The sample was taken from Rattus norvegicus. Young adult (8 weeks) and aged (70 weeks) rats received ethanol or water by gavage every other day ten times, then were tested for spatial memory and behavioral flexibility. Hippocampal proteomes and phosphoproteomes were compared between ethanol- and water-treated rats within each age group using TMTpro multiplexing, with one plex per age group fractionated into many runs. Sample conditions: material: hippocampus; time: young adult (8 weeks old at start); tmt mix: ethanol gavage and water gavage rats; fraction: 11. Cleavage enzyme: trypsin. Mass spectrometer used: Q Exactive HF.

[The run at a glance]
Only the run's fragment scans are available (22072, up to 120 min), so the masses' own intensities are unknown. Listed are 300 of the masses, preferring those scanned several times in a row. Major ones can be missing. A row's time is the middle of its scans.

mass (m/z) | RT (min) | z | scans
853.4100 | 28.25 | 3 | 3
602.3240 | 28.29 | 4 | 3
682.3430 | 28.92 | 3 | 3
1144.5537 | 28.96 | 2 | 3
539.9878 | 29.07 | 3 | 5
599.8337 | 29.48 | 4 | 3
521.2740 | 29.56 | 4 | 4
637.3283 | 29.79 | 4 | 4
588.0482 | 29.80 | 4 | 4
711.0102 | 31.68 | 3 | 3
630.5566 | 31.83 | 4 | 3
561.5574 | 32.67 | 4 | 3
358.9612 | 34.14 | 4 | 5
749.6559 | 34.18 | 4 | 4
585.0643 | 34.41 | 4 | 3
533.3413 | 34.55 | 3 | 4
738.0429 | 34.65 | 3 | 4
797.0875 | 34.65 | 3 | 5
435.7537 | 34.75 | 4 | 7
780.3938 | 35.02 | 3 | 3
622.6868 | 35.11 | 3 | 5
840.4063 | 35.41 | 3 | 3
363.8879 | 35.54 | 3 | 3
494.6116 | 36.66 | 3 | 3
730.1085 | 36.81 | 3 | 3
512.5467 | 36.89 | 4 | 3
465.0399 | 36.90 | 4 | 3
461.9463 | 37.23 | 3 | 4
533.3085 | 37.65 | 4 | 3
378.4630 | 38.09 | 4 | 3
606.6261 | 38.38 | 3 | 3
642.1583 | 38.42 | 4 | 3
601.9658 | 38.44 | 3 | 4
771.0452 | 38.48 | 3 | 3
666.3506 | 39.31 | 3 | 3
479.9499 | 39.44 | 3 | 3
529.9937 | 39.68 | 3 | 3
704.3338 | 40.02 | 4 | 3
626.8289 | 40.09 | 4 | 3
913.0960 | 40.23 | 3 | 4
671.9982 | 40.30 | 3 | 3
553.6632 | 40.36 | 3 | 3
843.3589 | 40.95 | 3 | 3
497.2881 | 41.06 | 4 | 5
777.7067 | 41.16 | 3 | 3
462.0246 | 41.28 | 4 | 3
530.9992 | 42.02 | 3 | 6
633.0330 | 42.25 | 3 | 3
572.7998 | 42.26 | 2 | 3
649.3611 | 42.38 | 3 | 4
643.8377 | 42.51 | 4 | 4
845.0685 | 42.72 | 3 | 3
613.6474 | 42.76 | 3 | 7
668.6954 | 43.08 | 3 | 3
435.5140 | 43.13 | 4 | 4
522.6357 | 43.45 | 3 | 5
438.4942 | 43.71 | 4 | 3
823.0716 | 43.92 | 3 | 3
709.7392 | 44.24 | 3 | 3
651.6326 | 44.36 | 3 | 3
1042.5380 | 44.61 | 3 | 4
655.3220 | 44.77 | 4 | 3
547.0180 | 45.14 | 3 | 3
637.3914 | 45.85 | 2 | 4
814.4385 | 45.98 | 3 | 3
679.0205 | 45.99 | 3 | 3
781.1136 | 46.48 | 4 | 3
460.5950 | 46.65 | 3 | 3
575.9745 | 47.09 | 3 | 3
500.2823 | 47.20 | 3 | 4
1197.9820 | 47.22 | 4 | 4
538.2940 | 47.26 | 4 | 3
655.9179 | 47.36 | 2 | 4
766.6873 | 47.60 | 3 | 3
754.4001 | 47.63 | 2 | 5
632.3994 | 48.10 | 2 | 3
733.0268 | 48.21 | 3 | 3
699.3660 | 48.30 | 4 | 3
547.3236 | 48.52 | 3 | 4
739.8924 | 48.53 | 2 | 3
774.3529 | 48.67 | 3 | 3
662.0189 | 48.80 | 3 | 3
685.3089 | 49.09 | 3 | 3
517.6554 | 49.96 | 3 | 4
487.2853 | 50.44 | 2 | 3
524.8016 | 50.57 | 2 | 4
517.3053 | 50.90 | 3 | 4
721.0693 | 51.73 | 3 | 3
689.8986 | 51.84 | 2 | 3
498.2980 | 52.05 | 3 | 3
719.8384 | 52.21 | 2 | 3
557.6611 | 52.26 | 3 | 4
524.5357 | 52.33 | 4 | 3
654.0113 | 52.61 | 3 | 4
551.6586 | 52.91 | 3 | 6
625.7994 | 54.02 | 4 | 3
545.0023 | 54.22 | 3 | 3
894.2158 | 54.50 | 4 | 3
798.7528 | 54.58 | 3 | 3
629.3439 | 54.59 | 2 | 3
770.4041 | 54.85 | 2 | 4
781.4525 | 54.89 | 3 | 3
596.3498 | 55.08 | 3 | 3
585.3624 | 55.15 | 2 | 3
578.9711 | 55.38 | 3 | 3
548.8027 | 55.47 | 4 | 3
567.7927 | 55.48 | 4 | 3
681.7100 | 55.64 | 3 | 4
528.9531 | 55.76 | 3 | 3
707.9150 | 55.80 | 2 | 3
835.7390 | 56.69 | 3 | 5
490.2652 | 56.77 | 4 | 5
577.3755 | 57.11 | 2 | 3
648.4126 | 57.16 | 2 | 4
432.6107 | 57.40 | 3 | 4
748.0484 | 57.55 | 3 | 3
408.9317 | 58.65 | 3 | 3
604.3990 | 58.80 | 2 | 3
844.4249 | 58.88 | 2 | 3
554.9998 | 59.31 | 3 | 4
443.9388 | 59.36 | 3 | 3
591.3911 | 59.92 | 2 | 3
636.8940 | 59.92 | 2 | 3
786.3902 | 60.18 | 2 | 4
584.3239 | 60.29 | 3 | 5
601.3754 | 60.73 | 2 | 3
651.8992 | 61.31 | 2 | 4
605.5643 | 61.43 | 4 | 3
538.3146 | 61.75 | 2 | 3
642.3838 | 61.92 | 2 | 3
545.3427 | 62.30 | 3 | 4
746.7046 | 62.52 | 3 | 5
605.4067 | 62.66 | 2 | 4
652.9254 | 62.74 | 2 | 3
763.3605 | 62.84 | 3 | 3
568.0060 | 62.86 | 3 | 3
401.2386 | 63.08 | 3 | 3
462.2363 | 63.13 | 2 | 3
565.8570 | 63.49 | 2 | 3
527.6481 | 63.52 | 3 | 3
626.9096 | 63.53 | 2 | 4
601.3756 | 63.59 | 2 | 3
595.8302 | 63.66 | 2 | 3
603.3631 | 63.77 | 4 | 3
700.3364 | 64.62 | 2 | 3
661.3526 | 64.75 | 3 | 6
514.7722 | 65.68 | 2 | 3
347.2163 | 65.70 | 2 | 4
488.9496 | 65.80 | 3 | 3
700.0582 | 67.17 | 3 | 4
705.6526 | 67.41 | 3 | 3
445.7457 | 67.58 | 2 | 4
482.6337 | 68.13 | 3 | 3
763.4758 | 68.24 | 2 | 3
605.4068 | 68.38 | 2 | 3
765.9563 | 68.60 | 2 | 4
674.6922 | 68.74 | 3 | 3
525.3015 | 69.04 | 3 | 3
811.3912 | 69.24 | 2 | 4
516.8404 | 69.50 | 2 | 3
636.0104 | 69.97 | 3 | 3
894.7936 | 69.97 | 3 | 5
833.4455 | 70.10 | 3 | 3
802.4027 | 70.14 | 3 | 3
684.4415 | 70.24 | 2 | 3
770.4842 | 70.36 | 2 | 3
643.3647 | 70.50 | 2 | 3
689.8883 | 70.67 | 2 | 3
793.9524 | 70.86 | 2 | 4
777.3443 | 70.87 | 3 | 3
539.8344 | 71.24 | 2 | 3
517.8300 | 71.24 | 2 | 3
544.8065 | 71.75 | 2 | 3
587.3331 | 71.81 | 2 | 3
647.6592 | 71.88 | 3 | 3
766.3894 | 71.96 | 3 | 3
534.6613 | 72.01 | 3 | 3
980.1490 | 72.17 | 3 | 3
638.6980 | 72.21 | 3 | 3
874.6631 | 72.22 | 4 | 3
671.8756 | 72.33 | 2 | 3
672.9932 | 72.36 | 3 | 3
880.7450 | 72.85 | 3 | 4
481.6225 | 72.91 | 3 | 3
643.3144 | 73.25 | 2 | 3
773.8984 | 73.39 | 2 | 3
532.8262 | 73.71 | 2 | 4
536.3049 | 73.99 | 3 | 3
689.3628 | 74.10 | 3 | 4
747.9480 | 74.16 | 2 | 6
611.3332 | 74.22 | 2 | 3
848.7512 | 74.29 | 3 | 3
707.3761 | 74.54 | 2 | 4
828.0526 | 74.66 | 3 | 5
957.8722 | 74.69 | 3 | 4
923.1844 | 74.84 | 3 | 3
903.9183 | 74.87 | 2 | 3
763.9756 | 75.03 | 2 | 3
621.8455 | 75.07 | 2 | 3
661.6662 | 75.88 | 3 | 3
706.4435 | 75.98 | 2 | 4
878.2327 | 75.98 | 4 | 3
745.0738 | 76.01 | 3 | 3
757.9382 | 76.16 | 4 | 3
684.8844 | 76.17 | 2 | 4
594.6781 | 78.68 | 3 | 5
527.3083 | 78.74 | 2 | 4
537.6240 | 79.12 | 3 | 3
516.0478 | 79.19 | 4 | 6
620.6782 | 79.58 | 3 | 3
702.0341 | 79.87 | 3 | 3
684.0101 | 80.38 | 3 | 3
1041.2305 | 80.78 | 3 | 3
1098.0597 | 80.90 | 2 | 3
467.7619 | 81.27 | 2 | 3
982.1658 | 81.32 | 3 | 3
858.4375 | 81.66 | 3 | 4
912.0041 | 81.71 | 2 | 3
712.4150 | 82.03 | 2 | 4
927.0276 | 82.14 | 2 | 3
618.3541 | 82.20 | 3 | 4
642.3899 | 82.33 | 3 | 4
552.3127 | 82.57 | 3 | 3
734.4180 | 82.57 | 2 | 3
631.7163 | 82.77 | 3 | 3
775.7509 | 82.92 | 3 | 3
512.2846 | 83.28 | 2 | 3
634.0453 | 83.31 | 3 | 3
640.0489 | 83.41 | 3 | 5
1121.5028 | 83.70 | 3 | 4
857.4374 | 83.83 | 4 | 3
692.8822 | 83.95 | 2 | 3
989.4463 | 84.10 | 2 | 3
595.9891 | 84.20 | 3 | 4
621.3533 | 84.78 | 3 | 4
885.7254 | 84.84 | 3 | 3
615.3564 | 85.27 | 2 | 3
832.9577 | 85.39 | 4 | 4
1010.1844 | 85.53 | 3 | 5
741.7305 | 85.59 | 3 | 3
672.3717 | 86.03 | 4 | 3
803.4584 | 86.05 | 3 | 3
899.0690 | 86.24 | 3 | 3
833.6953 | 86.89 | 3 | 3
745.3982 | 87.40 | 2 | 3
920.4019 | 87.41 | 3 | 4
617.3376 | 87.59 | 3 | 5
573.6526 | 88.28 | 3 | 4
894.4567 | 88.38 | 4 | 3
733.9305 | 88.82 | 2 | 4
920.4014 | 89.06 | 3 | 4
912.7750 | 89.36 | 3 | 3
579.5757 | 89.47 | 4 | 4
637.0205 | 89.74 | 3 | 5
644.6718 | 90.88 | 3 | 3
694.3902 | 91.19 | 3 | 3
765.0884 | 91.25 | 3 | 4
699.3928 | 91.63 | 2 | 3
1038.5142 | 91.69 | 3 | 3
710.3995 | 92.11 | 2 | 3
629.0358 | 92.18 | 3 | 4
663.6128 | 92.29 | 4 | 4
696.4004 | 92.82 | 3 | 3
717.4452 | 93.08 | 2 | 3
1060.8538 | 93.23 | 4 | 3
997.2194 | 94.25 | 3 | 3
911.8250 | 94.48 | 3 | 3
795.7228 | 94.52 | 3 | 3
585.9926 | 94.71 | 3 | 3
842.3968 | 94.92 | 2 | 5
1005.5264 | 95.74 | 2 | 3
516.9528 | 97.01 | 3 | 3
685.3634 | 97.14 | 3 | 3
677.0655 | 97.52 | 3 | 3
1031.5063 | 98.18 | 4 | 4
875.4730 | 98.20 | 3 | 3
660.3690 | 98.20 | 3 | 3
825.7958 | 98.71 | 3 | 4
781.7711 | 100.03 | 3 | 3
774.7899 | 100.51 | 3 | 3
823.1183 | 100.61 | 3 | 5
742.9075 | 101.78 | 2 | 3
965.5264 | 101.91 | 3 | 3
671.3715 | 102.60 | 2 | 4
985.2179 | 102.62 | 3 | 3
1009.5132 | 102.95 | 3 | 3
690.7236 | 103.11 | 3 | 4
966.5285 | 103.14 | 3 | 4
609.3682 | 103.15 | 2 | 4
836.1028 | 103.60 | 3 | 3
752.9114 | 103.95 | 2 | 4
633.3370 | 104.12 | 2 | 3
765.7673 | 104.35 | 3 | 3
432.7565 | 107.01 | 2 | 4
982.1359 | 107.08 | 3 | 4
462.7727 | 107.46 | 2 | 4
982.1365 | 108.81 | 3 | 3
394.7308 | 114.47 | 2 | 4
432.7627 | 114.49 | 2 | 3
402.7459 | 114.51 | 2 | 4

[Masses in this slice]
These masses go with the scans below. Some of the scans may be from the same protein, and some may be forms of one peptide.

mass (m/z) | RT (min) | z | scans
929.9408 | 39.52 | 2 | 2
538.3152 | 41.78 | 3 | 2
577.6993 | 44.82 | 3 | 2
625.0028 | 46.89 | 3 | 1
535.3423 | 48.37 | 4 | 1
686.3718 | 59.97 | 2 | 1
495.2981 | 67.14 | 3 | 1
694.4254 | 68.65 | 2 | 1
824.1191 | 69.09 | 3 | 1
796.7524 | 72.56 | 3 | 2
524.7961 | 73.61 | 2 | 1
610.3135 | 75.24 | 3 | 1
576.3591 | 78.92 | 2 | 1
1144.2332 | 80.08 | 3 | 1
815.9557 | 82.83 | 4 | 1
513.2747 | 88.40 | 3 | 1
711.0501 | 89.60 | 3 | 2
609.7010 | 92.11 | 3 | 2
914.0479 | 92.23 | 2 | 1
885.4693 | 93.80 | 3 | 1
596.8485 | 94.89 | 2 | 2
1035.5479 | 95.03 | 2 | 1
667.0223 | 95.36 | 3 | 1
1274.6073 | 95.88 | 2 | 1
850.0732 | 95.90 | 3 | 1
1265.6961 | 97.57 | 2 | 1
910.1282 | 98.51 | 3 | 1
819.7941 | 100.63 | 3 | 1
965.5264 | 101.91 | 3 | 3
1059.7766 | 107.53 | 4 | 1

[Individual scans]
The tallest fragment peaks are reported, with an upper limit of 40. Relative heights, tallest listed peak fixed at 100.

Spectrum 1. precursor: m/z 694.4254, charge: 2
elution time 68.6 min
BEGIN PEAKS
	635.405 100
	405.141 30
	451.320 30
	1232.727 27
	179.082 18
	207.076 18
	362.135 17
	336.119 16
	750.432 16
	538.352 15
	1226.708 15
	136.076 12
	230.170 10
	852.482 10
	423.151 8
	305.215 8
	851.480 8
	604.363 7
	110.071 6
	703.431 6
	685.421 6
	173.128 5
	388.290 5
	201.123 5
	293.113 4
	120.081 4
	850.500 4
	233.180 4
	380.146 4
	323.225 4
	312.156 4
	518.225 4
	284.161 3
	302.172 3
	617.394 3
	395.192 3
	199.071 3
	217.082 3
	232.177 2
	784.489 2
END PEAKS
Potential peptides:
1) (+304.21)-GIEVFSK(+304.21) - 99%
Protein: Sorting nexin 25 (Snx25, A0A8I5ZS17)
Peak annotations: 451.32 y1, 538.35 y2, 685.42 y3, 784.49 y4, 604.36 b3, 703.43 b4, 850.50 b5, 120.08 imm F, 305.22 cleaved tag

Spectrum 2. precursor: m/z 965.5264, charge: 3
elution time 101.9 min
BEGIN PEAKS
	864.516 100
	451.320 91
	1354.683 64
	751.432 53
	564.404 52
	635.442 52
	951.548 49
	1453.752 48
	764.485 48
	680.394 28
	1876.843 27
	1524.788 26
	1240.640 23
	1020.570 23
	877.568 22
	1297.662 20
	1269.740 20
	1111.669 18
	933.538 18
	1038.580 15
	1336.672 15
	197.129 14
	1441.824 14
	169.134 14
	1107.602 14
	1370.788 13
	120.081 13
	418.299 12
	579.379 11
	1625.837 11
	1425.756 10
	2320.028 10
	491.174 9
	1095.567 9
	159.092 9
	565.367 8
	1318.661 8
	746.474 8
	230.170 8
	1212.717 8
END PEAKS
Potential peptides:
1) (+304.21)-LFDALSSSDGGVATGTFSLEALK(+304.21) - 99%
Protein: MTOR-associated protein MEAK7 (Meak7, A0ABK0LQB5)
Peak annotations: 451.32 y1, 564.40 y2, 635.44 y3, 764.49 y4, 877.57 y5, 1111.67 y7, 1212.72 y8, 1269.74 y9, 1370.79 y10, 1441.82 y11, 418.30 b1, 565.37 b2, 680.39 b3, 751.43 b4, 864.52 b5, 951.55 b6, 1038.58 b7, 1240.64 b9, 1297.66 b10, 1354.68 b11, 1453.75 b12, 1524.79 b13, 1625.84 b14, 746.47 y4-H2O, 933.54 b6-H2O, 1020.57 b7-H2O, 1107.60 b8-H2O, 1336.67 b11-H2O, 1425.76 a12, 120.08 imm F

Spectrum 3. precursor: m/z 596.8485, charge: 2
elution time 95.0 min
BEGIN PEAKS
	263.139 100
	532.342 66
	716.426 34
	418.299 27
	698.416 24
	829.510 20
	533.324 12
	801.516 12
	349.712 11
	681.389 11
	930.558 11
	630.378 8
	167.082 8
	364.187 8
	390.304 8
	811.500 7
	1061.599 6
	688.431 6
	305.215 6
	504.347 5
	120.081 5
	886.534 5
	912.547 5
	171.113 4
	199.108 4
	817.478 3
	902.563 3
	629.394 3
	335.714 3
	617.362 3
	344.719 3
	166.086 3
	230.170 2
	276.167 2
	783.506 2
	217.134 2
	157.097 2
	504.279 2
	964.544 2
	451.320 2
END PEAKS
Potential peptides:
1) (+304.21)-LNPSLTPF - 99%
Protein: Carbonic anhydrase 4 (Ca4, P48284)
Peak annotations: 166.09 y1, 263.14 y2, 364.19 y3, 418.30 b1, 532.34 b2, 629.39 b3, 716.43 b4, 829.51 b5, 930.56 b6, 698.42 b4-H2O, 811.50 b5-H2O, 912.55 b6-H2O, 390.30 a1, 504.35 a2, 688.43 a4, 801.52 a5, 902.56 a6, 171.11 TP-CO internal, 199.11 TP internal, 120.08 imm F, 305.22 cleaved tag

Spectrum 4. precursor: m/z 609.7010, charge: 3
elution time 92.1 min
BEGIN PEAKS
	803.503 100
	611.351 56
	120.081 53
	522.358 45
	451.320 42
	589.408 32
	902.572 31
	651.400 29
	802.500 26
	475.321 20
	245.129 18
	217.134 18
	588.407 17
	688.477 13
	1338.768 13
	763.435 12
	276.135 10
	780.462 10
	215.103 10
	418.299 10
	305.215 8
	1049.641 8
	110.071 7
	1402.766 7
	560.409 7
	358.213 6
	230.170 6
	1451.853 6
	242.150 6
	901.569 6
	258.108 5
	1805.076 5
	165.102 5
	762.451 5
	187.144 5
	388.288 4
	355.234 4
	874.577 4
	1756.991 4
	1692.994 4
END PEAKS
Potential peptides:
1) (+304.21)-LGIVDVFQEAK(+304.21) - 99%
Protein: Serpin family B member 9 (Serpinb9, A0A8I6A0T8)
Peak annotations: 451.32 y1, 522.36 y2, 651.40 y3, 418.30 b1, 475.32 b2, 588.41 b3, 802.50 b5, 901.57 b6, 560.41 a3, 215.10 VD internal, 258.11 QE internal, 276.14 FQ internal, 120.08 imm F, 305.22 cleaved tag

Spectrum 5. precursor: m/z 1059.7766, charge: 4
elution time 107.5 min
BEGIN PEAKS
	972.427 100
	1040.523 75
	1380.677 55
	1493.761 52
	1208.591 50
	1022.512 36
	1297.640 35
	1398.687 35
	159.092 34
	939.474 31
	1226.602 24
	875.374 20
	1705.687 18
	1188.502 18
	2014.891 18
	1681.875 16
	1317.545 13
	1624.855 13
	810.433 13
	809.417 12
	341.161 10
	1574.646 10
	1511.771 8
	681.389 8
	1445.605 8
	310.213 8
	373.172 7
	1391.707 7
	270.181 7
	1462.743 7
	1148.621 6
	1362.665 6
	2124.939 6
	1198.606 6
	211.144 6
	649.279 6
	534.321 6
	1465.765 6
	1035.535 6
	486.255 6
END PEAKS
Potential peptides:
1) (+304.21)-TQFEETWATLLGVLVTQPLVMEQEESPPEEDTER - 99%
Protein: Huntingtin (Htt, P51111)
Peak annotations: 649.28 y5, 875.37 y7, 972.43 y8, 1188.50 y10, 1317.55 y11, 1445.61 y12, 1574.65 y13, 1705.69 y14, 2014.89 y17, 534.32 b2, 681.39 b3, 810.43 b4, 939.47 b5, 1040.52 b6, 1226.60 b7, 1297.64 b8, 1398.69 b9, 1511.77 b10, 1624.86 b11, 1681.88 b12, 2124.94 y18-H2O, 1022.51 b6-H2O, 1208.59 b7-H2O, 1380.68 b9-H2O, 1493.76 b10-H2O, 1198.61 a7, 211.14 PL internal, 270.18 LGV internal, 310.21 PLV internal, 159.09 imm W

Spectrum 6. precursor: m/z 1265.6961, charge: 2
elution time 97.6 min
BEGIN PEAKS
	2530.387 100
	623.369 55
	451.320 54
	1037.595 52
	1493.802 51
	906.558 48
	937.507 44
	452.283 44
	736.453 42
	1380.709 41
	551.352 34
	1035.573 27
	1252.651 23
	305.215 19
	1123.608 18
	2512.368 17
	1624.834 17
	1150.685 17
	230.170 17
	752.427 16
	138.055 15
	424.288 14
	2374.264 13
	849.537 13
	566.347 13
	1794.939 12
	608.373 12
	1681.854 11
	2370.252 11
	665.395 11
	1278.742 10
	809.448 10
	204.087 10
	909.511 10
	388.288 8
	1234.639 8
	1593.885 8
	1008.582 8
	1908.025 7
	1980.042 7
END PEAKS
Potential peptides:
1) (+304.21)-FVGGSGQVSEQIMGLLGDK(+304.21) - 99%
Protein: Amine oxidase [flavin-containing] A (Maoa, P21396)
Peak annotations: 451.32 y1, 566.35 y2, 623.37 y3, 736.45 y4, 849.54 y5, 906.56 y6, 1037.60 y7, 1150.69 y8, 1278.74 y9, 1593.89 y12, 1980.04 y17, 452.28 b1, 551.35 b2, 608.37 b3, 665.40 b4, 752.43 b5, 809.45 b6, 937.51 b7, 1123.61 b9, 1252.65 b10, 1380.71 b11, 1493.80 b12, 1624.83 b13, 1681.85 b14, 1794.94 b15, 1908.03 b16, 1234.64 b10-H2O, 424.29 a1, 909.51 a7, 2530.39 precursor, 305.22 cleaved tag

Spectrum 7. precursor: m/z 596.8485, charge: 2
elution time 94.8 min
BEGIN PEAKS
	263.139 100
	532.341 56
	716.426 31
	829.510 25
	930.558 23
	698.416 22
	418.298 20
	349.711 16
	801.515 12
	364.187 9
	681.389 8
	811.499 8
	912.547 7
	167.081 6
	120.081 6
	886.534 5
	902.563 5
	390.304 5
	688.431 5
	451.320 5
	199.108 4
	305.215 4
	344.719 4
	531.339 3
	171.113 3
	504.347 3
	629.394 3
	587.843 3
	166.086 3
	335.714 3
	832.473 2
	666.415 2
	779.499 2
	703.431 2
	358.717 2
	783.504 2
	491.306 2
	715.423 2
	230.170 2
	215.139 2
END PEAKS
The same precursor as scan 3 and at about the same time. The peaks in common include scan 3's b2, b3, b4, b5, b6, y1, y2 and y3.
Potential peptides:
1) (+304.21)-LNPSLTPF - 99%
Protein: Carbonic anhydrase 4 (Ca4, P48284)
Peak annotations: 166.09 y1, 263.14 y2, 364.19 y3, 418.30 b1, 532.34 b2, 629.39 b3, 716.43 b4, 829.51 b5, 930.56 b6, 698.42 b4-H2O, 811.50 b5-H2O, 912.55 b6-H2O, 390.30 a1, 504.35 a2, 688.43 a4, 801.52 a5, 902.56 a6, 587.84 precursor-H2O(2+), 171.11 TP-CO internal, 199.11 TP internal, 215.14 LT internal, 120.08 imm F, 305.22 cleaved tag

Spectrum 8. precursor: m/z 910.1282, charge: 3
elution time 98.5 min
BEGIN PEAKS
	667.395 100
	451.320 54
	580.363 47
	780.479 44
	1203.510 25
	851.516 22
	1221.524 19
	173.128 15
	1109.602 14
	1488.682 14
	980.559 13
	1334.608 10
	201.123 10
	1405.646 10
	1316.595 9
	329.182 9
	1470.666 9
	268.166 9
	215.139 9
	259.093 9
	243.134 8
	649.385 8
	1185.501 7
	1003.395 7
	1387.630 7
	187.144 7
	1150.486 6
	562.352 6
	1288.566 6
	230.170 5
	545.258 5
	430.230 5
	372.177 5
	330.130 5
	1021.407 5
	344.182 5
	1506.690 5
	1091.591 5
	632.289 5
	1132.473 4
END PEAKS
Potential peptides:
1) SLQTDSSNTDTALATLEEALSEK(+304.21) - 99%
Protein: ERC protein 2 (Erc2, Q8K3M6)
Peak annotations: 451.32 y1, 580.36 y2, 667.40 y3, 780.48 y4, 851.52 y5, 980.56 y6, 1109.60 y7, 201.12 b2, 329.18 b3, 430.23 b4, 545.26 b5, 632.29 b6, 1150.49 b11, 1221.52 b12, 1334.61 b13, 1405.65 b14, 1506.69 b15, 562.35 y2-H2O, 649.39 y3-H2O, 1091.59 y7-H2O, 1132.47 b11-H2O, 1203.51 b12-H2O, 1316.60 b13-H2O, 1387.63 b14-H2O, 1488.68 b15-H2O, 173.13 a2, 187.14 TL-CO internal, 215.14 TL internal, 243.13 LE internal, 259.09 EE internal, 330.13 EEA internal, 344.18 TLE internal, 372.18 LEE internal

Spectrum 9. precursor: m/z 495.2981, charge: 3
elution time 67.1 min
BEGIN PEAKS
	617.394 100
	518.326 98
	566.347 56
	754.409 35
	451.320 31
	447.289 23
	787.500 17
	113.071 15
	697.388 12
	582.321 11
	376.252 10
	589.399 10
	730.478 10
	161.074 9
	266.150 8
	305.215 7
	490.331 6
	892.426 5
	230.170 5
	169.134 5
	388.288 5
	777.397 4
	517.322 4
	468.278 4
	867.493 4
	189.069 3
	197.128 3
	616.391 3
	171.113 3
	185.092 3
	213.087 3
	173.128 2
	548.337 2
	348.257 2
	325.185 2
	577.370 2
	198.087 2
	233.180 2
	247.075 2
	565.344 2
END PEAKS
Potential peptides:
1) (+304.21)-AAAVLGMDK(+304.21) - 99%
Protein: Huntingtin (Htt, P51111)
Peak annotations: 451.32 y1, 566.35 y2, 697.39 y3, 754.41 y4, 867.49 y5, 376.25 b1, 447.29 b2, 518.33 b3, 617.39 b4, 730.48 b5, 787.50 b6, 548.34 y2-H2O, 348.26 a1, 490.33 a3, 589.40 a4, 161.07 GM-CO internal, 171.11 AV internal, 189.07 GM internal, 247.08 MD internal, 305.22 cleaved tag

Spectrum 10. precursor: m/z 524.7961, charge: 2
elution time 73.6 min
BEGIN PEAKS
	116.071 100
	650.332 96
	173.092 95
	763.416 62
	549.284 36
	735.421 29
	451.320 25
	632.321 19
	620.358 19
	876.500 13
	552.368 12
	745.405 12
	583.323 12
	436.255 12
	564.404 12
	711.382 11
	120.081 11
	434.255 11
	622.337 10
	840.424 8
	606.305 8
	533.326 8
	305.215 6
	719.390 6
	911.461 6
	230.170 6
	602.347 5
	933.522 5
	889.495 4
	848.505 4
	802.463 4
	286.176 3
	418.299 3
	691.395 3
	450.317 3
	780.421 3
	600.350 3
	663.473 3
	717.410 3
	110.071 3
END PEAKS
Potential peptides:
1) (+304.21)-EDTILGP - 85%
2) (+304.21)-EDTIIGP - 15%
The I/L forms fit the peaks equally well.
Protein: ADP-ribosylhydrolase ARH1 (Adprh, Q02589)
Peak annotations, taking the likeliest candidate: 116.07 y1, 173.09 y2, 286.18 y3, 434.26 b1, 549.28 b2, 650.33 b3, 763.42 b4, 876.50 b5, 933.52 b6, 632.32 b3-H2O, 745.41 b4-H2O, 622.34 a3, 735.42 a4, 848.51 a5, 305.22 cleaved tag

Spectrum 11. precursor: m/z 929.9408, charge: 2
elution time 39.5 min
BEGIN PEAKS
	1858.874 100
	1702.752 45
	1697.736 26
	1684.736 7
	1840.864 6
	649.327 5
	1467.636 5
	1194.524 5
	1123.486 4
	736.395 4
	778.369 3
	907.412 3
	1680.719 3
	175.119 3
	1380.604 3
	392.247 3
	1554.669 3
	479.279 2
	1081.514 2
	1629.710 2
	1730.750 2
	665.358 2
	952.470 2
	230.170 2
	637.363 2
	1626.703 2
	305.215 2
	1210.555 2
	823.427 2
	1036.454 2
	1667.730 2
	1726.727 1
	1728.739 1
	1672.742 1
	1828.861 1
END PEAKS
Potential peptides:
1) (+304.21)-SSWASEEEGSSAATR - 99%
Protein: Huntingtin (Htt, P51111)
Peak annotations: 175.12 y1, 649.33 y7, 778.37 y8, 907.41 y9, 1036.45 y10, 1123.49 y11, 1194.52 y12, 1380.60 y13, 1467.64 y14, 392.25 b1, 479.28 b2, 665.36 b3, 736.40 b4, 823.43 b5, 952.47 b6, 1081.51 b7, 1210.56 b8, 637.36 a3, 1858.87 precursor, 305.22 cleaved tag

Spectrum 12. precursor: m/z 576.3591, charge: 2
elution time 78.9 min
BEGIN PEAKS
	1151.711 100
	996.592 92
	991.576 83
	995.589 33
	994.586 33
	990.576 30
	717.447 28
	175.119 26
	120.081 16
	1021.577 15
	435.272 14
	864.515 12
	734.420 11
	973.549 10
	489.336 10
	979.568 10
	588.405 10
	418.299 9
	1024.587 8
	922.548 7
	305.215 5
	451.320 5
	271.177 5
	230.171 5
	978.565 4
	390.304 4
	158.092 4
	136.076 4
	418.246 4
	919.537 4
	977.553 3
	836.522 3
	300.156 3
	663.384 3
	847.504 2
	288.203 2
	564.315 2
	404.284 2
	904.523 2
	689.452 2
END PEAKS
Potential peptides:
1) (+304.21)-IAVEFLR - 99%
Protein: COMM domain containing 2 (Predicted), isoform CRA_c (Commd2, A6JVG7)
Peak annotations: 175.12 y1, 288.20 y2, 435.27 y3, 564.32 y4, 663.38 y5, 734.42 y6, 418.30 b1, 489.34 b2, 588.41 b3, 717.45 b4, 864.52 b5, 158.09 y1-NH3, 271.18 y2-NH3, 418.25 y3-NH3, 390.30 a1, 689.45 a4, 836.52 a5, 1151.71 precursor, 300.16 AVE internal, 120.08 imm F, 305.22 cleaved tag

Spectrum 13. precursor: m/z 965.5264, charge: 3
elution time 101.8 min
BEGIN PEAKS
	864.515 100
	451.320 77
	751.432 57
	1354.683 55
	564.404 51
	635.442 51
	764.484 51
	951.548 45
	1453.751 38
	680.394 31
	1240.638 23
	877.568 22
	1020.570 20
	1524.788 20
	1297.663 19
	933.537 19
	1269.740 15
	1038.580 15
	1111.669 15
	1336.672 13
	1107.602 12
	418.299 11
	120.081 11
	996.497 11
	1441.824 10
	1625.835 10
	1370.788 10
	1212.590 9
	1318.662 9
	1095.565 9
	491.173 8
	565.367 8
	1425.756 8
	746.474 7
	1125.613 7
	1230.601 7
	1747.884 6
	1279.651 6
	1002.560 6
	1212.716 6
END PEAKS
Same precursor as scan 2 and at about the same time. Recurring here: that scan's y3, y4, y5, y7, y8, y9, y10 and y11.
Potential peptides:
1) (+304.21)-LFDALSSSDGGVATGTFSLEALK(+304.21) - 99%
Protein: MTOR-associated protein MEAK7 (Meak7, A0ABK0LQB5)
Peak annotations: 451.32 y1, 564.40 y2, 635.44 y3, 764.48 y4, 877.57 y5, 1111.67 y7, 1212.72 y8, 1269.74 y9, 1370.79 y10, 1441.82 y11, 418.30 b1, 565.37 b2, 680.39 b3, 751.43 b4, 864.52 b5, 951.55 b6, 1038.58 b7, 1125.61 b8, 1240.64 b9, 1297.66 b10, 1354.68 b11, 1453.75 b12, 1524.79 b13, 1625.84 b14, 746.47 y4-H2O, 933.54 b6-H2O, 1020.57 b7-H2O, 1107.60 b8-H2O, 1279.65 b10-H2O, 1336.67 b11-H2O, 1425.76 a12, 120.08 imm F

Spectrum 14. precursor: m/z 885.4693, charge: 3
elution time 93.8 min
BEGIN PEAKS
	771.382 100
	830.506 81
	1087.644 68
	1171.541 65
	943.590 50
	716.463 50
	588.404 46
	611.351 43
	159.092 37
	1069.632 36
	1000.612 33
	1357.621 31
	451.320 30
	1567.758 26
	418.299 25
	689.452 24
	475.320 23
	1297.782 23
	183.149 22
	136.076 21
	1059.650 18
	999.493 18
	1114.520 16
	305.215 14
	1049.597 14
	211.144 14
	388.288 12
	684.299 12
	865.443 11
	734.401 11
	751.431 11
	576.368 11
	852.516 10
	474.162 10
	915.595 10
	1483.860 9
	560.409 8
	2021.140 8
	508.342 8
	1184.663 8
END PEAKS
Potential peptides:
1) (+304.21)-IGIQNLGSPLWGDDIC(+57.02)C(+57.02)K(+304.21) - 99%
Protein: Elongator complex protein 4 (Elp4, F1M086)
Peak annotations: 451.32 y1, 611.35 y2, 771.38 y3, 999.49 y5, 1114.52 y6, 1171.54 y7, 1357.62 y8, 1567.76 y10, 418.30 b1, 475.32 b2, 588.40 b3, 716.46 b4, 830.51 b5, 943.59 b6, 1000.61 b7, 1087.64 b8, 1297.78 b10, 1483.86 b11, 1069.63 b8-H2O, 560.41 a3, 915.60 a6, 1059.65 a8, 183.15 PL-CO internal, 211.14 PL internal, 474.16 WGDD internal, 684.30 PLWGDD internal, 159.09 imm W, 305.22 cleaved tag

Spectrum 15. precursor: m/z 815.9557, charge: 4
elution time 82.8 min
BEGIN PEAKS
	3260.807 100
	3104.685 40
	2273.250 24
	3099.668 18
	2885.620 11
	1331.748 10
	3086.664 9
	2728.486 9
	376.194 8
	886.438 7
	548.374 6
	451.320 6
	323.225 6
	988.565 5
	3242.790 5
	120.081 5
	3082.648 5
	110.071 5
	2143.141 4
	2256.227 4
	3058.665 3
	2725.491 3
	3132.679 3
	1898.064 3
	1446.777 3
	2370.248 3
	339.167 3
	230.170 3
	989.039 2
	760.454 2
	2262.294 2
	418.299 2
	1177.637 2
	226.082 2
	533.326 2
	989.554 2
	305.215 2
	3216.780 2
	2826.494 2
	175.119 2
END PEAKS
Potential peptides:
1) (+304.21)-IDLNLDISPQRPRPTLQLPLANDGGSR - 90%
Protein: Dual specificity mitogen-activated protein kinase kinase 7 (Map2k7, Q4KSH7)
Peak annotations: 175.12 y1, 376.19 y4, 886.44 y9, 2273.25 y21, 2728.49 y25, 418.30 b1, 533.33 b2, 760.45 b4, 988.57 b6, 2262.29 b17, 2885.62 b23, 2143.14 y20-NH3, 2256.23 y21-NH3, 2370.25 y22-H2O, 2826.49 y26-NH3, 3260.81 precursor, 305.22 cleaved tag

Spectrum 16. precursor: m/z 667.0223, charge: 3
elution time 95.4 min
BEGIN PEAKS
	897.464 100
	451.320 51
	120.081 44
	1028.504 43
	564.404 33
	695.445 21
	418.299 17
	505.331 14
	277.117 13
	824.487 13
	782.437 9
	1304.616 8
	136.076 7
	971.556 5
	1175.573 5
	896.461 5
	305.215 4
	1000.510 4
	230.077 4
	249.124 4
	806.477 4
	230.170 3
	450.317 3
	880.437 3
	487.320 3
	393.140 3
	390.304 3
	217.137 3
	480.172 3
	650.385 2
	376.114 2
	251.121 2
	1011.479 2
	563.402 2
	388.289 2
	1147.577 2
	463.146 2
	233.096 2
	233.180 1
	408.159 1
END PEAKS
Potential peptides:
1) (+304.21)-ISYNDMFEMLK(+304.21) - 99%
Protein: Voltage-dependent N-type calcium channel subunit alpha-1B (Cacna1b, Q02294)
Peak annotations: 451.32 y1, 564.40 y2, 695.45 y3, 824.49 y4, 971.56 y5, 418.30 b1, 505.33 b2, 782.44 b4, 897.46 b5, 1028.50 b6, 1175.57 b7, 1304.62 b8, 806.48 y4-H2O, 487.32 b2-H2O, 650.39 b3-H2O, 880.44 b5-NH3, 1011.48 b6-NH3, 390.30 a1, 1000.51 a6, 1147.58 a7, 230.08 ND internal, 249.12 FE-CO internal, 277.12 FE internal, 393.14 YND internal, 408.16 MFE internal, 480.17 SYND internal, 120.08 imm F, 136.08 imm Y, 305.22 cleaved tag

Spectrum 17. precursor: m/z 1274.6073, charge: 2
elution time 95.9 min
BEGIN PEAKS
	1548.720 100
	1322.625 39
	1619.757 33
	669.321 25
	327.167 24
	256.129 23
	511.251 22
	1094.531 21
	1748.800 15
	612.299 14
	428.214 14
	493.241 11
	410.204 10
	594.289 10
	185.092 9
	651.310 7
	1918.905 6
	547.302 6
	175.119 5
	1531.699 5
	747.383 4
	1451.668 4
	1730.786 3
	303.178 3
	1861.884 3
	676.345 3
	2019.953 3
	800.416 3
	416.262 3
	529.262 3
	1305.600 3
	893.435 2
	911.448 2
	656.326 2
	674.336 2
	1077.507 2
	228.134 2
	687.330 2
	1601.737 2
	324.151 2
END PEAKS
Potential peptides:
1) (+42.01)-AAAATTTGLEAPEPMPSYAEMLQR - 99%
Protein: Growth differentiation factor 1 (Cers1, Q1HL14)
Peak annotations: 175.12 y1, 303.18 y2, 416.26 y3, 547.30 y4, 676.35 y5, 747.38 y6, 1094.53 y9, 1322.63 y11, 1451.67 y12, 1548.72 y13, 1619.76 y14, 1748.80 y15, 1861.88 y16, 1918.91 y17, 2019.95 y18, 185.09 b2, 256.13 b3, 327.17 b4, 428.21 b5, 529.26 b6, 687.33 b8, 800.42 b9, 1077.51 y9-NH3, 1305.60 y11-NH3, 1531.70 y13-NH3, 1601.74 y14-H2O, 1730.79 y15-H2O, 410.20 b5-H2O, 511.25 b6-H2O, 612.30 b7-H2O, 669.32 b8-H2O, 911.45 b10-H2O, 228.13 a3

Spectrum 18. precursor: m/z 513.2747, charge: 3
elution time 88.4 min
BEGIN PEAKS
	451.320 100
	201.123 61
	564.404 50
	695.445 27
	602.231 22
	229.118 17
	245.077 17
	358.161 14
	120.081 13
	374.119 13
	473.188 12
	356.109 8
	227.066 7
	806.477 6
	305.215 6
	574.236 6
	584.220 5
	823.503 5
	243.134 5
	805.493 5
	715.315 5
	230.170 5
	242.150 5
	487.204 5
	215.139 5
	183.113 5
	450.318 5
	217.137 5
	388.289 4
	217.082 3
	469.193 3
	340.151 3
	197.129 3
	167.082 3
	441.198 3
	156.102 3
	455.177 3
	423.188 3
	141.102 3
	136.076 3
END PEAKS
Potential peptides:
1) DLEDEIQMLK(+304.21) - 99%
Protein: ERC protein 2 (Erc2, Q8K3M6)
Peak annotations: 451.32 y1, 564.40 y2, 695.45 y3, 823.50 y4, 229.12 b2, 358.16 b3, 473.19 b4, 602.23 b5, 715.32 b6, 805.49 y4-H2O, 806.48 y4-NH3, 340.15 b3-H2O, 455.18 b4-H2O, 584.22 b5-H2O, 201.12 a2, 574.24 a5, 215.14 LE-CO internal, 217.08 ED-CO internal, 227.07 ED-H2O internal, 242.15 IQ internal, 243.13 LE internal, 245.08 ED internal, 356.11 EDE-H2O internal, 374.12 EDE internal, 487.20 LEDE internal, 305.22 cleaved tag

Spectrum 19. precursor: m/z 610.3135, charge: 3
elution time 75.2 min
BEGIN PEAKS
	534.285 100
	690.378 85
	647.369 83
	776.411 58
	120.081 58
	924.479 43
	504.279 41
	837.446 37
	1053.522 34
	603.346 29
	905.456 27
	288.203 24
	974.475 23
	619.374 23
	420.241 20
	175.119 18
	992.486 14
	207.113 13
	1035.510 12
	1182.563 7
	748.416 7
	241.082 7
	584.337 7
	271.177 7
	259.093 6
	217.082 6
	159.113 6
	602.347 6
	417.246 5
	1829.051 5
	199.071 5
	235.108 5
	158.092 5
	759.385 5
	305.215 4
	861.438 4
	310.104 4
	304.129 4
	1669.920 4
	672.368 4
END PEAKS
Potential peptides:
1) (+304.21)-DNLEESFSVSELR - 99%
Protein: Endoribonuclease LACTB2 (Lactb2, Q561R9)
Peak annotations: 175.12 y1, 288.20 y2, 417.25 y3, 504.28 y4, 603.35 y5, 690.38 y6, 837.45 y7, 924.48 y8, 1053.52 y9, 1182.56 y10, 420.24 b1, 534.29 b2, 647.37 b3, 776.41 b4, 905.46 b5, 992.49 b6, 158.09 y1-NH3, 271.18 y2-NH3, 672.37 y6-H2O, 1035.51 y9-H2O, 759.39 b4-NH3, 974.48 b6-H2O, 619.37 a3, 748.42 a4, 199.07 ES-H2O internal, 207.11 SF-CO internal, 217.08 ES internal, 235.11 SF internal, 241.08 EE-H2O internal, 259.09 EE internal, 120.08 imm F, 305.22 cleaved tag

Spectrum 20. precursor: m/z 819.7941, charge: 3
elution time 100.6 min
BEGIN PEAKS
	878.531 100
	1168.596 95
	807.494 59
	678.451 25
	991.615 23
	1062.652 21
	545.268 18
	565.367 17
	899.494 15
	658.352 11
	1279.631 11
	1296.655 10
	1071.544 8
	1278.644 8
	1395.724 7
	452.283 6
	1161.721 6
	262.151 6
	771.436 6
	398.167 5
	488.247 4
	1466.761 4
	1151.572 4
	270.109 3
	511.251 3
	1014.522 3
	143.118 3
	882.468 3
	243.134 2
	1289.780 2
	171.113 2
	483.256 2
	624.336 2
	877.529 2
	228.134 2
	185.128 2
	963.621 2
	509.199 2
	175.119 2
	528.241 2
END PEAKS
Potential peptides:
1) (+304.21)-FILEAIAVQPGDQLLGPESR - 99%
Protein: Huntingtin (Htt, P51111)
Peak annotations: 175.12 y1, 262.15 y2, 488.25 y4, 545.27 y5, 658.35 y6, 771.44 y7, 899.49 y8, 1014.52 y9, 1071.54 y10, 1168.60 y11, 1296.66 y12, 1395.72 y13, 1466.76 y14, 452.28 b1, 565.37 b2, 678.45 b3, 807.49 b4, 878.53 b5, 991.62 b6, 1062.65 b7, 1161.72 b8, 1289.78 b9, 528.24 y5-NH3, 882.47 y8-NH3, 1151.57 y11-NH3, 1278.64 y12-H2O, 1279.63 y12-NH3, 963.62 a6, 143.12 AV-CO internal, 171.11 AV internal, 185.13 AI internal, 228.13 VQ internal, 243.13 LE internal, 270.11 PGD internal, 398.17 QPGD internal, 511.25 PGDQL internal, 624.34 PGDQLL internal

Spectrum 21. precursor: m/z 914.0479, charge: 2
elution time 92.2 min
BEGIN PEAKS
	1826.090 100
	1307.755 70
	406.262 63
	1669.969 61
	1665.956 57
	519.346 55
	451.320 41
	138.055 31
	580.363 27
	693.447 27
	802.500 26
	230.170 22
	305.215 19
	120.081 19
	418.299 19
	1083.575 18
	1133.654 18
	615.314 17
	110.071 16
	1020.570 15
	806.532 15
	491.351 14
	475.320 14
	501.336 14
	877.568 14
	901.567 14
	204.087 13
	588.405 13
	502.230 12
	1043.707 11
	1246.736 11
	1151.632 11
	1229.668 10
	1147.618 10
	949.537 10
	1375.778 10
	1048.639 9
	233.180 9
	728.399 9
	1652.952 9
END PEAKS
Same neutral mass as scan 4, in a different charge state and at about the same time. The peaks in common include scan 4's b1, b2, b3, b5, b6 and y1.
Potential peptides:
1) (+304.21)-LGIVDVFQEAK(+304.21) - 95%
Protein: Serpin family B member 9 (Serpinb9, A0A8I6A0T8)
Peak annotations: 451.32 y1, 418.30 b1, 475.32 b2, 588.41 b3, 802.50 b5, 901.57 b6, 1048.64 b7, 120.08 imm F, 305.22 cleaved tag
Further peaks fit a co-eluting peptide: (+304.21)-TIPGFEALIEK(+304.21) [z=2] - 519.35 b2, 580.36 y2, 693.45 y3, 806.53 y4, 877.57 y5, 949.54 b6, 1020.57 b7, 1133.65 b8, 1246.74 b9, 1307.76 y9, 1375.78 b10

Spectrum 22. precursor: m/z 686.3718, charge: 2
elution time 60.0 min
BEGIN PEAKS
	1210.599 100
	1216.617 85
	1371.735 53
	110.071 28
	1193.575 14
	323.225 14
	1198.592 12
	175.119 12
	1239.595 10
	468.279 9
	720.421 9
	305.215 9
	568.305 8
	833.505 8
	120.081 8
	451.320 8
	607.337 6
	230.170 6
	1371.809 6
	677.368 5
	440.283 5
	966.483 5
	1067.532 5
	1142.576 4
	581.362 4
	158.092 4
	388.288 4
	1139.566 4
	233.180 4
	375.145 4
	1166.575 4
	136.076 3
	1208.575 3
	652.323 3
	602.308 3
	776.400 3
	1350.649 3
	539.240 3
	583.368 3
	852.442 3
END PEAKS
Potential peptides:
1) (+304.21)-TNSILFC(+57.02)GR - 90%
Protein: Serpin family B member 9 (Serpinb9, A0A8I6A0T8)
Peak annotations: 175.12 y1, 539.24 y4, 652.32 y5, 852.44 y7, 966.48 y8, 607.34 b3, 720.42 b4, 833.51 b5, 158.09 y1-NH3, 375.15 y3-NH3, 677.37 precursor-H2O(2+), 1371.74 precursor, 120.08 imm F, 305.22 cleaved tag

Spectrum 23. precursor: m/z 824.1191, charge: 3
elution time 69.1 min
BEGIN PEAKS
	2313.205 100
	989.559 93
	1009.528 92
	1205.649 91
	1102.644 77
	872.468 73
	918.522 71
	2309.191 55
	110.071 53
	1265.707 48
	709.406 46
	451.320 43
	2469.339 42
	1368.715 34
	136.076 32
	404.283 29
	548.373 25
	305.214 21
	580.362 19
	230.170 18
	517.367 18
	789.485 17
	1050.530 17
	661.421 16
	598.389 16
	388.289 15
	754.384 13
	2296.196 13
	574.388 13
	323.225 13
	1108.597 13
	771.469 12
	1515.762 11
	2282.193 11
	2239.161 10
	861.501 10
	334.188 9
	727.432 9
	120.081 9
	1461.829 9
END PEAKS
Potential peptides:
1) (+304.21)-VLGSQEALYPVHYEEK(+304.21) - 99%
Protein: Amine oxidase [flavin-containing] A (Maoa, P21396)
Peak annotations: 451.32 y1, 580.36 y2, 709.41 y3, 872.47 y4, 1009.53 y5, 1108.60 y6, 1205.65 y7, 1368.72 y8, 404.28 b1, 517.37 b2, 574.39 b3, 661.42 b4, 789.49 b5, 918.52 b6, 989.56 b7, 1102.64 b8, 1265.71 b9, 1461.83 b11, 771.47 b5-H2O, 334.19 PVH internal, 110.07 imm H, 136.08 imm Y, 305.21 cleaved tag

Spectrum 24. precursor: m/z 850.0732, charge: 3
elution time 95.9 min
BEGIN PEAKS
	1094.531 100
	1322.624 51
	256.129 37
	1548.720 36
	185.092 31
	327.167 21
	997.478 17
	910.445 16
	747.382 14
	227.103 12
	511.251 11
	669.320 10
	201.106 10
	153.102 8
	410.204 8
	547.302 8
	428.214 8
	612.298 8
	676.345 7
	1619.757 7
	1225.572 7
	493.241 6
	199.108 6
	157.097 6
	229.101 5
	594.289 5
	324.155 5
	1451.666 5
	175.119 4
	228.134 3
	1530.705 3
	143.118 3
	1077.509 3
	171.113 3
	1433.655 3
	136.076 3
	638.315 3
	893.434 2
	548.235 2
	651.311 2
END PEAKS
Same neutral mass as scan 17, in a different charge state and at about the same time. The peaks in common include that scan's y4, y5, y6, y9, y11, y12, y13 and y14.
Potential peptides:
1) (+42.01)-AAAATTTGLEAPEPMPSYAEMLQR - 99%
Protein: Growth differentiation factor 1 (Cers1, Q1HL14)
Peak annotations: 175.12 y1, 547.30 y4, 676.35 y5, 747.38 y6, 910.45 y7, 997.48 y8, 1094.53 y9, 1225.57 y10, 1322.62 y11, 1451.67 y12, 1548.72 y13, 1619.76 y14, 185.09 b2, 256.13 b3, 327.17 b4, 428.21 b5, 1077.51 y9-NH3, 1433.66 y12-H2O, 1530.71 y13-H2O, 410.20 b5-H2O, 511.25 b6-H2O, 612.30 b7-H2O, 669.32 b8-H2O, 157.10 a2, 228.13 a3, 143.12 GL-CO internal, 171.11 GL internal, 199.11 PE-CO internal, 201.11 PM-CO internal, 227.10 PE internal, 229.10 PM internal, 324.16 PEP internal, 548.24 PSYAE internal, 136.08 imm Y

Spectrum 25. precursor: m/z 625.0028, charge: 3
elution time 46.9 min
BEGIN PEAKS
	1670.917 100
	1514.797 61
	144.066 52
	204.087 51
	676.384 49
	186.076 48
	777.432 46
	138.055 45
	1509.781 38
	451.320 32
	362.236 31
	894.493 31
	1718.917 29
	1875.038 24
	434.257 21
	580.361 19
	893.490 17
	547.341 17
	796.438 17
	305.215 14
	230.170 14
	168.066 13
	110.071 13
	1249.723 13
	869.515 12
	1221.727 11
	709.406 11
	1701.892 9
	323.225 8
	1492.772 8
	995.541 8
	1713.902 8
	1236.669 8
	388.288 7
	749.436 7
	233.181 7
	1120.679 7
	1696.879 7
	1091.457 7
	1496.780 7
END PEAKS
Potential peptides: not identified

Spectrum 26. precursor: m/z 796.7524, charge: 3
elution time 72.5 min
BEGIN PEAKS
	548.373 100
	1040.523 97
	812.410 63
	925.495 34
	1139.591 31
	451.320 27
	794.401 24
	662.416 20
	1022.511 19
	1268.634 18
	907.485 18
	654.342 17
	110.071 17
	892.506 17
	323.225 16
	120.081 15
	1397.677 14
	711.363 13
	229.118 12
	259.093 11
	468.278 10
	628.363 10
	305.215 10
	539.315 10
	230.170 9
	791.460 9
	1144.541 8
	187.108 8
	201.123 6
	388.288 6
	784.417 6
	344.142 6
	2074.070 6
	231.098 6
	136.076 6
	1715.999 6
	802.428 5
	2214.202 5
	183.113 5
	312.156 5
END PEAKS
Potential peptides:
1) (+304.21)-YADGTIDVEEVTENPK(+304.21) - 99%
Protein: Insulin-like growth factor 1 receptor (Igf1r, P24062)
Peak annotations: 451.32 y1, 548.37 y2, 662.42 y3, 791.46 y4, 892.51 y5, 468.28 b1, 539.32 b2, 654.34 b3, 711.36 b4, 812.41 b5, 925.50 b6, 1040.52 b7, 1139.59 b8, 1268.63 b9, 1397.68 b10, 794.40 b5-H2O, 907.49 b6-H2O, 1022.51 b7-H2O, 784.42 a5, 183.11 VT-H2O internal, 201.12 VT internal, 229.12 ID internal, 231.10 TE internal, 259.09 EE internal, 136.08 imm Y, 305.22 cleaved tag

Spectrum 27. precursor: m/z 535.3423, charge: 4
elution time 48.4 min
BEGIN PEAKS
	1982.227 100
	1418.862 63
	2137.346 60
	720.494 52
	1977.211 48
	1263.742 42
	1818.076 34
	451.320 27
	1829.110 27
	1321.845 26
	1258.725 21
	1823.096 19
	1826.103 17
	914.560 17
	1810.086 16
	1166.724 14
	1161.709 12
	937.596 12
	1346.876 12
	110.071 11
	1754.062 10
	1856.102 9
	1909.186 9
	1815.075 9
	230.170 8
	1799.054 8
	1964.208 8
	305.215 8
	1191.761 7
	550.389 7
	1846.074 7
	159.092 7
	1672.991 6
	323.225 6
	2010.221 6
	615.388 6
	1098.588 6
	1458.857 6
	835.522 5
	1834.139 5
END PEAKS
Potential peptides:
1) (+304.21)-AEK(+304.21)PLRN(+0.98)GLVK(+304.21) - 98%
Protein: Growth differentiation factor 1 (Cers1, Q1HL14)
Peak annotations: 451.32 y1, 550.39 y2, 720.49 y4, 835.52 y5, 937.60 b3, 1418.86 b7, 1458.86 b8-NH3, 305.22 cleaved tag

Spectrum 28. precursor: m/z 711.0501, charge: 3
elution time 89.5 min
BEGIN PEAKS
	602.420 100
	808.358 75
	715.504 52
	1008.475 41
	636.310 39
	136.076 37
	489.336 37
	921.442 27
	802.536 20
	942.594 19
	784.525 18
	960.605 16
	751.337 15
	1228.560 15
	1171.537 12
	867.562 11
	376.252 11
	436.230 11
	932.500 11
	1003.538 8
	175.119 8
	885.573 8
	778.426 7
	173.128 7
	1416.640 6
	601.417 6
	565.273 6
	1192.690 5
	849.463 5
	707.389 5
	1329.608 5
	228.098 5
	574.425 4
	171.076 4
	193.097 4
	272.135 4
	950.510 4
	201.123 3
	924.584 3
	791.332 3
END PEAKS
Potential peptides:
1) (+304.21)-ALLISTGYSLGDAEFNR - 99%
Protein: Actinin alpha 4 (Actn4, A0ABK0LPR4)
Peak annotations: 175.12 y1, 436.23 y3, 565.27 y4, 636.31 y5, 751.34 y6, 808.36 y7, 921.44 y8, 1008.48 y9, 1171.54 y10, 1228.56 y11, 1329.61 y12, 1416.64 y13, 376.25 b1, 489.34 b2, 602.42 b3, 715.50 b4, 802.54 b5, 960.61 b7, 272.14 y2-NH3, 791.33 y7-NH3, 784.53 b5-H2O, 885.57 b6-H2O, 942.59 b7-H2O, 1192.69 b9-H2O, 574.43 a3, 173.13 IS-CO internal, 201.12 IS internal, 136.08 imm Y

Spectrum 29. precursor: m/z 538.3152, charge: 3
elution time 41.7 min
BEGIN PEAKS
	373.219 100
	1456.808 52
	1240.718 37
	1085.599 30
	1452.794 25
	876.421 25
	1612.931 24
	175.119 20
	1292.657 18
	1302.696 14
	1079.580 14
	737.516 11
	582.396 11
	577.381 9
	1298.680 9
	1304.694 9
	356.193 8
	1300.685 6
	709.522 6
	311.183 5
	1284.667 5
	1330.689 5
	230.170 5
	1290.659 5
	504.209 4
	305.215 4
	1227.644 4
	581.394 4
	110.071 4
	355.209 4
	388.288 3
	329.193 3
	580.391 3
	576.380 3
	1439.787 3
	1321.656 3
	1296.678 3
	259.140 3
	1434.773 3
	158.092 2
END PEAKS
Potential peptides:
1) (+304.21)-K(+304.21)PSGFDPTR - 90%
Protein: A-kinase anchor protein SPHKAP (Sphkap, P0C6C0)
Peak annotations: 175.12 y1, 373.22 y3, 876.42 y8, 737.52 b1, 1240.72 b6, 158.09 y1-NH3, 259.14 y2-NH3, 355.21 y3-H2O, 356.19 y3-NH3, 709.52 a1, 1612.93 precursor, 504.21 PSGFD internal, 305.22 cleaved tag

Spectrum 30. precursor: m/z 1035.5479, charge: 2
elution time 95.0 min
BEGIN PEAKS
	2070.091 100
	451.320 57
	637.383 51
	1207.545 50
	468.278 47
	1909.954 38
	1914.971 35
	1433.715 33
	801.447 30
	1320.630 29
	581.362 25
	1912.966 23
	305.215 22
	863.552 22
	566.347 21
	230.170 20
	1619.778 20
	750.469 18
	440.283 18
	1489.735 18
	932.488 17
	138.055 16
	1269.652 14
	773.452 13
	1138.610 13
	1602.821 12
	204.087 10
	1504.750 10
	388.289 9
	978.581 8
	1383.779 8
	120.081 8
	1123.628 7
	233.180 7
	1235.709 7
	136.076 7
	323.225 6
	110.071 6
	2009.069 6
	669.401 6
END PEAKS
Potential peptides:
1) (+304.21)-YLGYMC(+57.02)DLLADK(+304.21) - 99%
Protein: Auxilin (Dnajc6, A0A8I6AMT9)
Peak annotations: 451.32 y1, 566.35 y2, 637.38 y3, 750.47 y4, 863.55 y5, 978.58 y6, 1138.61 y7, 1269.65 y8, 1489.74 y10, 1602.82 y11, 468.28 b1, 581.36 b2, 801.45 b4, 932.49 b5, 1207.55 b7, 1320.63 b8, 1433.72 b9, 1504.75 b10, 1619.78 b11, 440.28 a1, 773.45 a4, 2070.09 precursor, 136.08 imm Y, 305.22 cleaved tag

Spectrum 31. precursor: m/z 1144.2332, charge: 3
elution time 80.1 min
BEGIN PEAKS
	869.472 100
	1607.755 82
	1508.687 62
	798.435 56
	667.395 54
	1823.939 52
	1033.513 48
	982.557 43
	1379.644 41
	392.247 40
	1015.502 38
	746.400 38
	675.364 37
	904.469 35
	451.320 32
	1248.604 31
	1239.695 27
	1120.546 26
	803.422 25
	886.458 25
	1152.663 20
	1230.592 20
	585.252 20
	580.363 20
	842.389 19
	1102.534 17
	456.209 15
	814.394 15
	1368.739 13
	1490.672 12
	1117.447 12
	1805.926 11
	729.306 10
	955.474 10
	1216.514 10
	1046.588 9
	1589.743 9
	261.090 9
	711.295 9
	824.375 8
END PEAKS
Potential peptides:
1) (+304.21)-SPGEAGTESQMEVPTEQESGLIAMSEK(+304.21) - 99%
Protein: Protein phosphatase 1, regulatory subunit 3F (Ppp1r3f, A0A8I6AHW4)
Peak annotations: 451.32 y1, 580.36 y2, 667.40 y3, 798.44 y4, 869.47 y5, 982.56 y6, 1152.66 y8, 1239.70 y9, 1368.74 y10, 1823.94 y14, 392.25 b1, 675.36 b4, 746.40 b5, 803.42 b6, 904.47 b7, 1033.51 b8, 1120.55 b9, 1248.60 b10, 1379.64 b11, 1508.69 b12, 1607.76 b13, 1805.93 y14-H2O, 886.46 b7-H2O, 1015.50 b8-H2O, 1102.53 b9-H2O, 1230.59 b10-H2O, 1490.67 b12-H2O, 1589.74 b13-H2O, 261.09 ME internal, 456.21 PTEQ internal, 585.25 PTEQE internal

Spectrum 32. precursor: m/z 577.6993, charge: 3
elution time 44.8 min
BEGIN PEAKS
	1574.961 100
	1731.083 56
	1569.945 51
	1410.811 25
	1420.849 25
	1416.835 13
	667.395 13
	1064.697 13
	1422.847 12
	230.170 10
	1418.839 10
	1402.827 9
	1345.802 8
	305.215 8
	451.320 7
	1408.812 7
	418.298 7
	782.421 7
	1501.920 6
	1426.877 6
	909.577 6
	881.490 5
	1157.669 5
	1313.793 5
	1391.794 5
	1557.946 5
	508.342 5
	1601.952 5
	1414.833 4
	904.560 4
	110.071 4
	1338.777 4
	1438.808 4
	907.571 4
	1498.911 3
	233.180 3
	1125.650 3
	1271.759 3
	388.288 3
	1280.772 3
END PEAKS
Potential peptides:
1) (+304.21)-IK(+304.21)VDSEK(+304.21) - 90%
Protein: Transcriptional regulator ATRX (Atrx, A0A8I6GFB1)
Peak annotations: 451.32 y1, 667.40 y3, 782.42 y4, 881.49 y5, 1313.79 y6, 418.30 b1, 1064.70 b4, 1280.77 b6, 1731.08 precursor, 305.22 cleaved tag

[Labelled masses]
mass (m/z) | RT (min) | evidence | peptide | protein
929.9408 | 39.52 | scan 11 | (+304.21)-SSWASEEEGSSAATR | Htt
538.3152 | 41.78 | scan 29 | (+304.21)-K(+304.21)PSGFDPTR | Sphkap
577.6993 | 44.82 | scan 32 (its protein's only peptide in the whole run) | (+304.21)-IK(+304.21)VDSEK(+304.21) | Atrx (rests on one peptide)
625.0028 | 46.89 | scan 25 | not assigned | -
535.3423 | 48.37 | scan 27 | (+304.21)-AEK(+304.21)PLRN(+0.98)GLVK(+304.21) | Cers1
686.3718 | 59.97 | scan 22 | (+304.21)-TNSILFC(+57.02)GR | Serpinb9
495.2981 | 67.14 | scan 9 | (+304.21)-AAAVLGMDK(+304.21) | Htt
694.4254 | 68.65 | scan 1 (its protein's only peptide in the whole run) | (+304.21)-GIEVFSK(+304.21) | Snx25 (rests on one peptide)
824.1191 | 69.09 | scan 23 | (+304.21)-VLGSQEALYPVHYEEK(+304.21) | Maoa
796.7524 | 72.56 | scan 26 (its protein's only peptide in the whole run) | (+304.21)-YADGTIDVEEVTENPK(+304.21) | Igf1r (rests on one peptide)
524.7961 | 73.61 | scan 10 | (+304.21)-EDTILGP | Adprh
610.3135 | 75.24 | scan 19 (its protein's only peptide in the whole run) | (+304.21)-DNLEESFSVSELR | Lactb2 (rests on one peptide)
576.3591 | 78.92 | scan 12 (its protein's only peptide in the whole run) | (+304.21)-IAVEFLR | Commd2 (rests on one peptide)
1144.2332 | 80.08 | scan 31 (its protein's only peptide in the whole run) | (+304.21)-SPGEAGTESQMEVPTEQESGLIAMSEK(+304.21) | Ppp1r3f (rests on one peptide)
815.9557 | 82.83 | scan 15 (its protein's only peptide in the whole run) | (+304.21)-IDLNLDISPQRPRPTLQLPLANDGGSR | Map2k7 (rests on one peptide)
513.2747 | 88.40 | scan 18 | DLEDEIQMLK(+304.21) | Erc2
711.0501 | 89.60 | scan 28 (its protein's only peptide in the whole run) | (+304.21)-ALLISTGYSLGDAEFNR | Actn4 (rests on one peptide)
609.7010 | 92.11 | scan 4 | (+304.21)-LGIVDVFQEAK(+304.21) | Serpinb9
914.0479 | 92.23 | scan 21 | (+304.21)-LGIVDVFQEAK(+304.21) | Serpinb9
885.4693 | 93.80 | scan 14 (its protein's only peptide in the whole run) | (+304.21)-IGIQNLGSPLWGDDIC(+57.02)C(+57.02)K(+304.21) | Elp4 (rests on one peptide)
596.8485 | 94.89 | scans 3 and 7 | (+304.21)-LNPSLTPF | Ca4
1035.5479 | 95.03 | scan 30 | (+304.21)-YLGYMC(+57.02)DLLADK(+304.21) | Dnajc6
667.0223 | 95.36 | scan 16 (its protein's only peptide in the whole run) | (+304.21)-ISYNDMFEMLK(+304.21) | Cacna1b (rests on one peptide)
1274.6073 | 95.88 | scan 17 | (+42.01)-AAAATTTGLEAPEPMPSYAEMLQR | Cers1
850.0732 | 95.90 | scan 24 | (+42.01)-AAAATTTGLEAPEPMPSYAEMLQR | Cers1
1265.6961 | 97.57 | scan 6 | (+304.21)-FVGGSGQVSEQIMGLLGDK(+304.21) | Maoa
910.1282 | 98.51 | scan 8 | SLQTDSSNTDTALATLEEALSEK(+304.21) | Erc2
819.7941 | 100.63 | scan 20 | (+304.21)-FILEAIAVQPGDQLLGPESR | Htt
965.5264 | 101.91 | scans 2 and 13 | (+304.21)-LFDALSSSDGGVATGTFSLEALK(+304.21) | Meak7
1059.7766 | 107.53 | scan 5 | (+304.21)-TQFEETWATLLGVLVTQPLVMEQEESPPEEDTER | Htt

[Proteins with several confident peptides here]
- Scans 4, 21 and 22: 2 peptides of Serpin family B member 9 (Serpinb9, A0A8I6A0T8). These scans cover residues 309-319 and 384-392 of its 396 residues.
- Scans 5, 9, 11 and 20: 4 peptides of Huntingtin (Htt, P51111). These scans cover residues 1078-1092, 2283-2302, 2430-2463 and 2717-2725 of its 3110 residues.
- Scans 6 and 23: 2 peptides of Amine oxidase [flavin-containing] A (Maoa, P21396). These scans cover residues 219-237 and 380-395 of its 526 residues.
- Scans 8 and 18: 2 peptides of ERC protein 2 (Erc2, Q8K3M6). These scans cover residues 396-405 and 571-593 of its 957 residues.
- Scans 17, 24 and 27: 2 peptides of Growth differentiation factor 1 (Cers1, Q1HL14). These scans cover residues 2-25 and 336-346 of its 350 residues.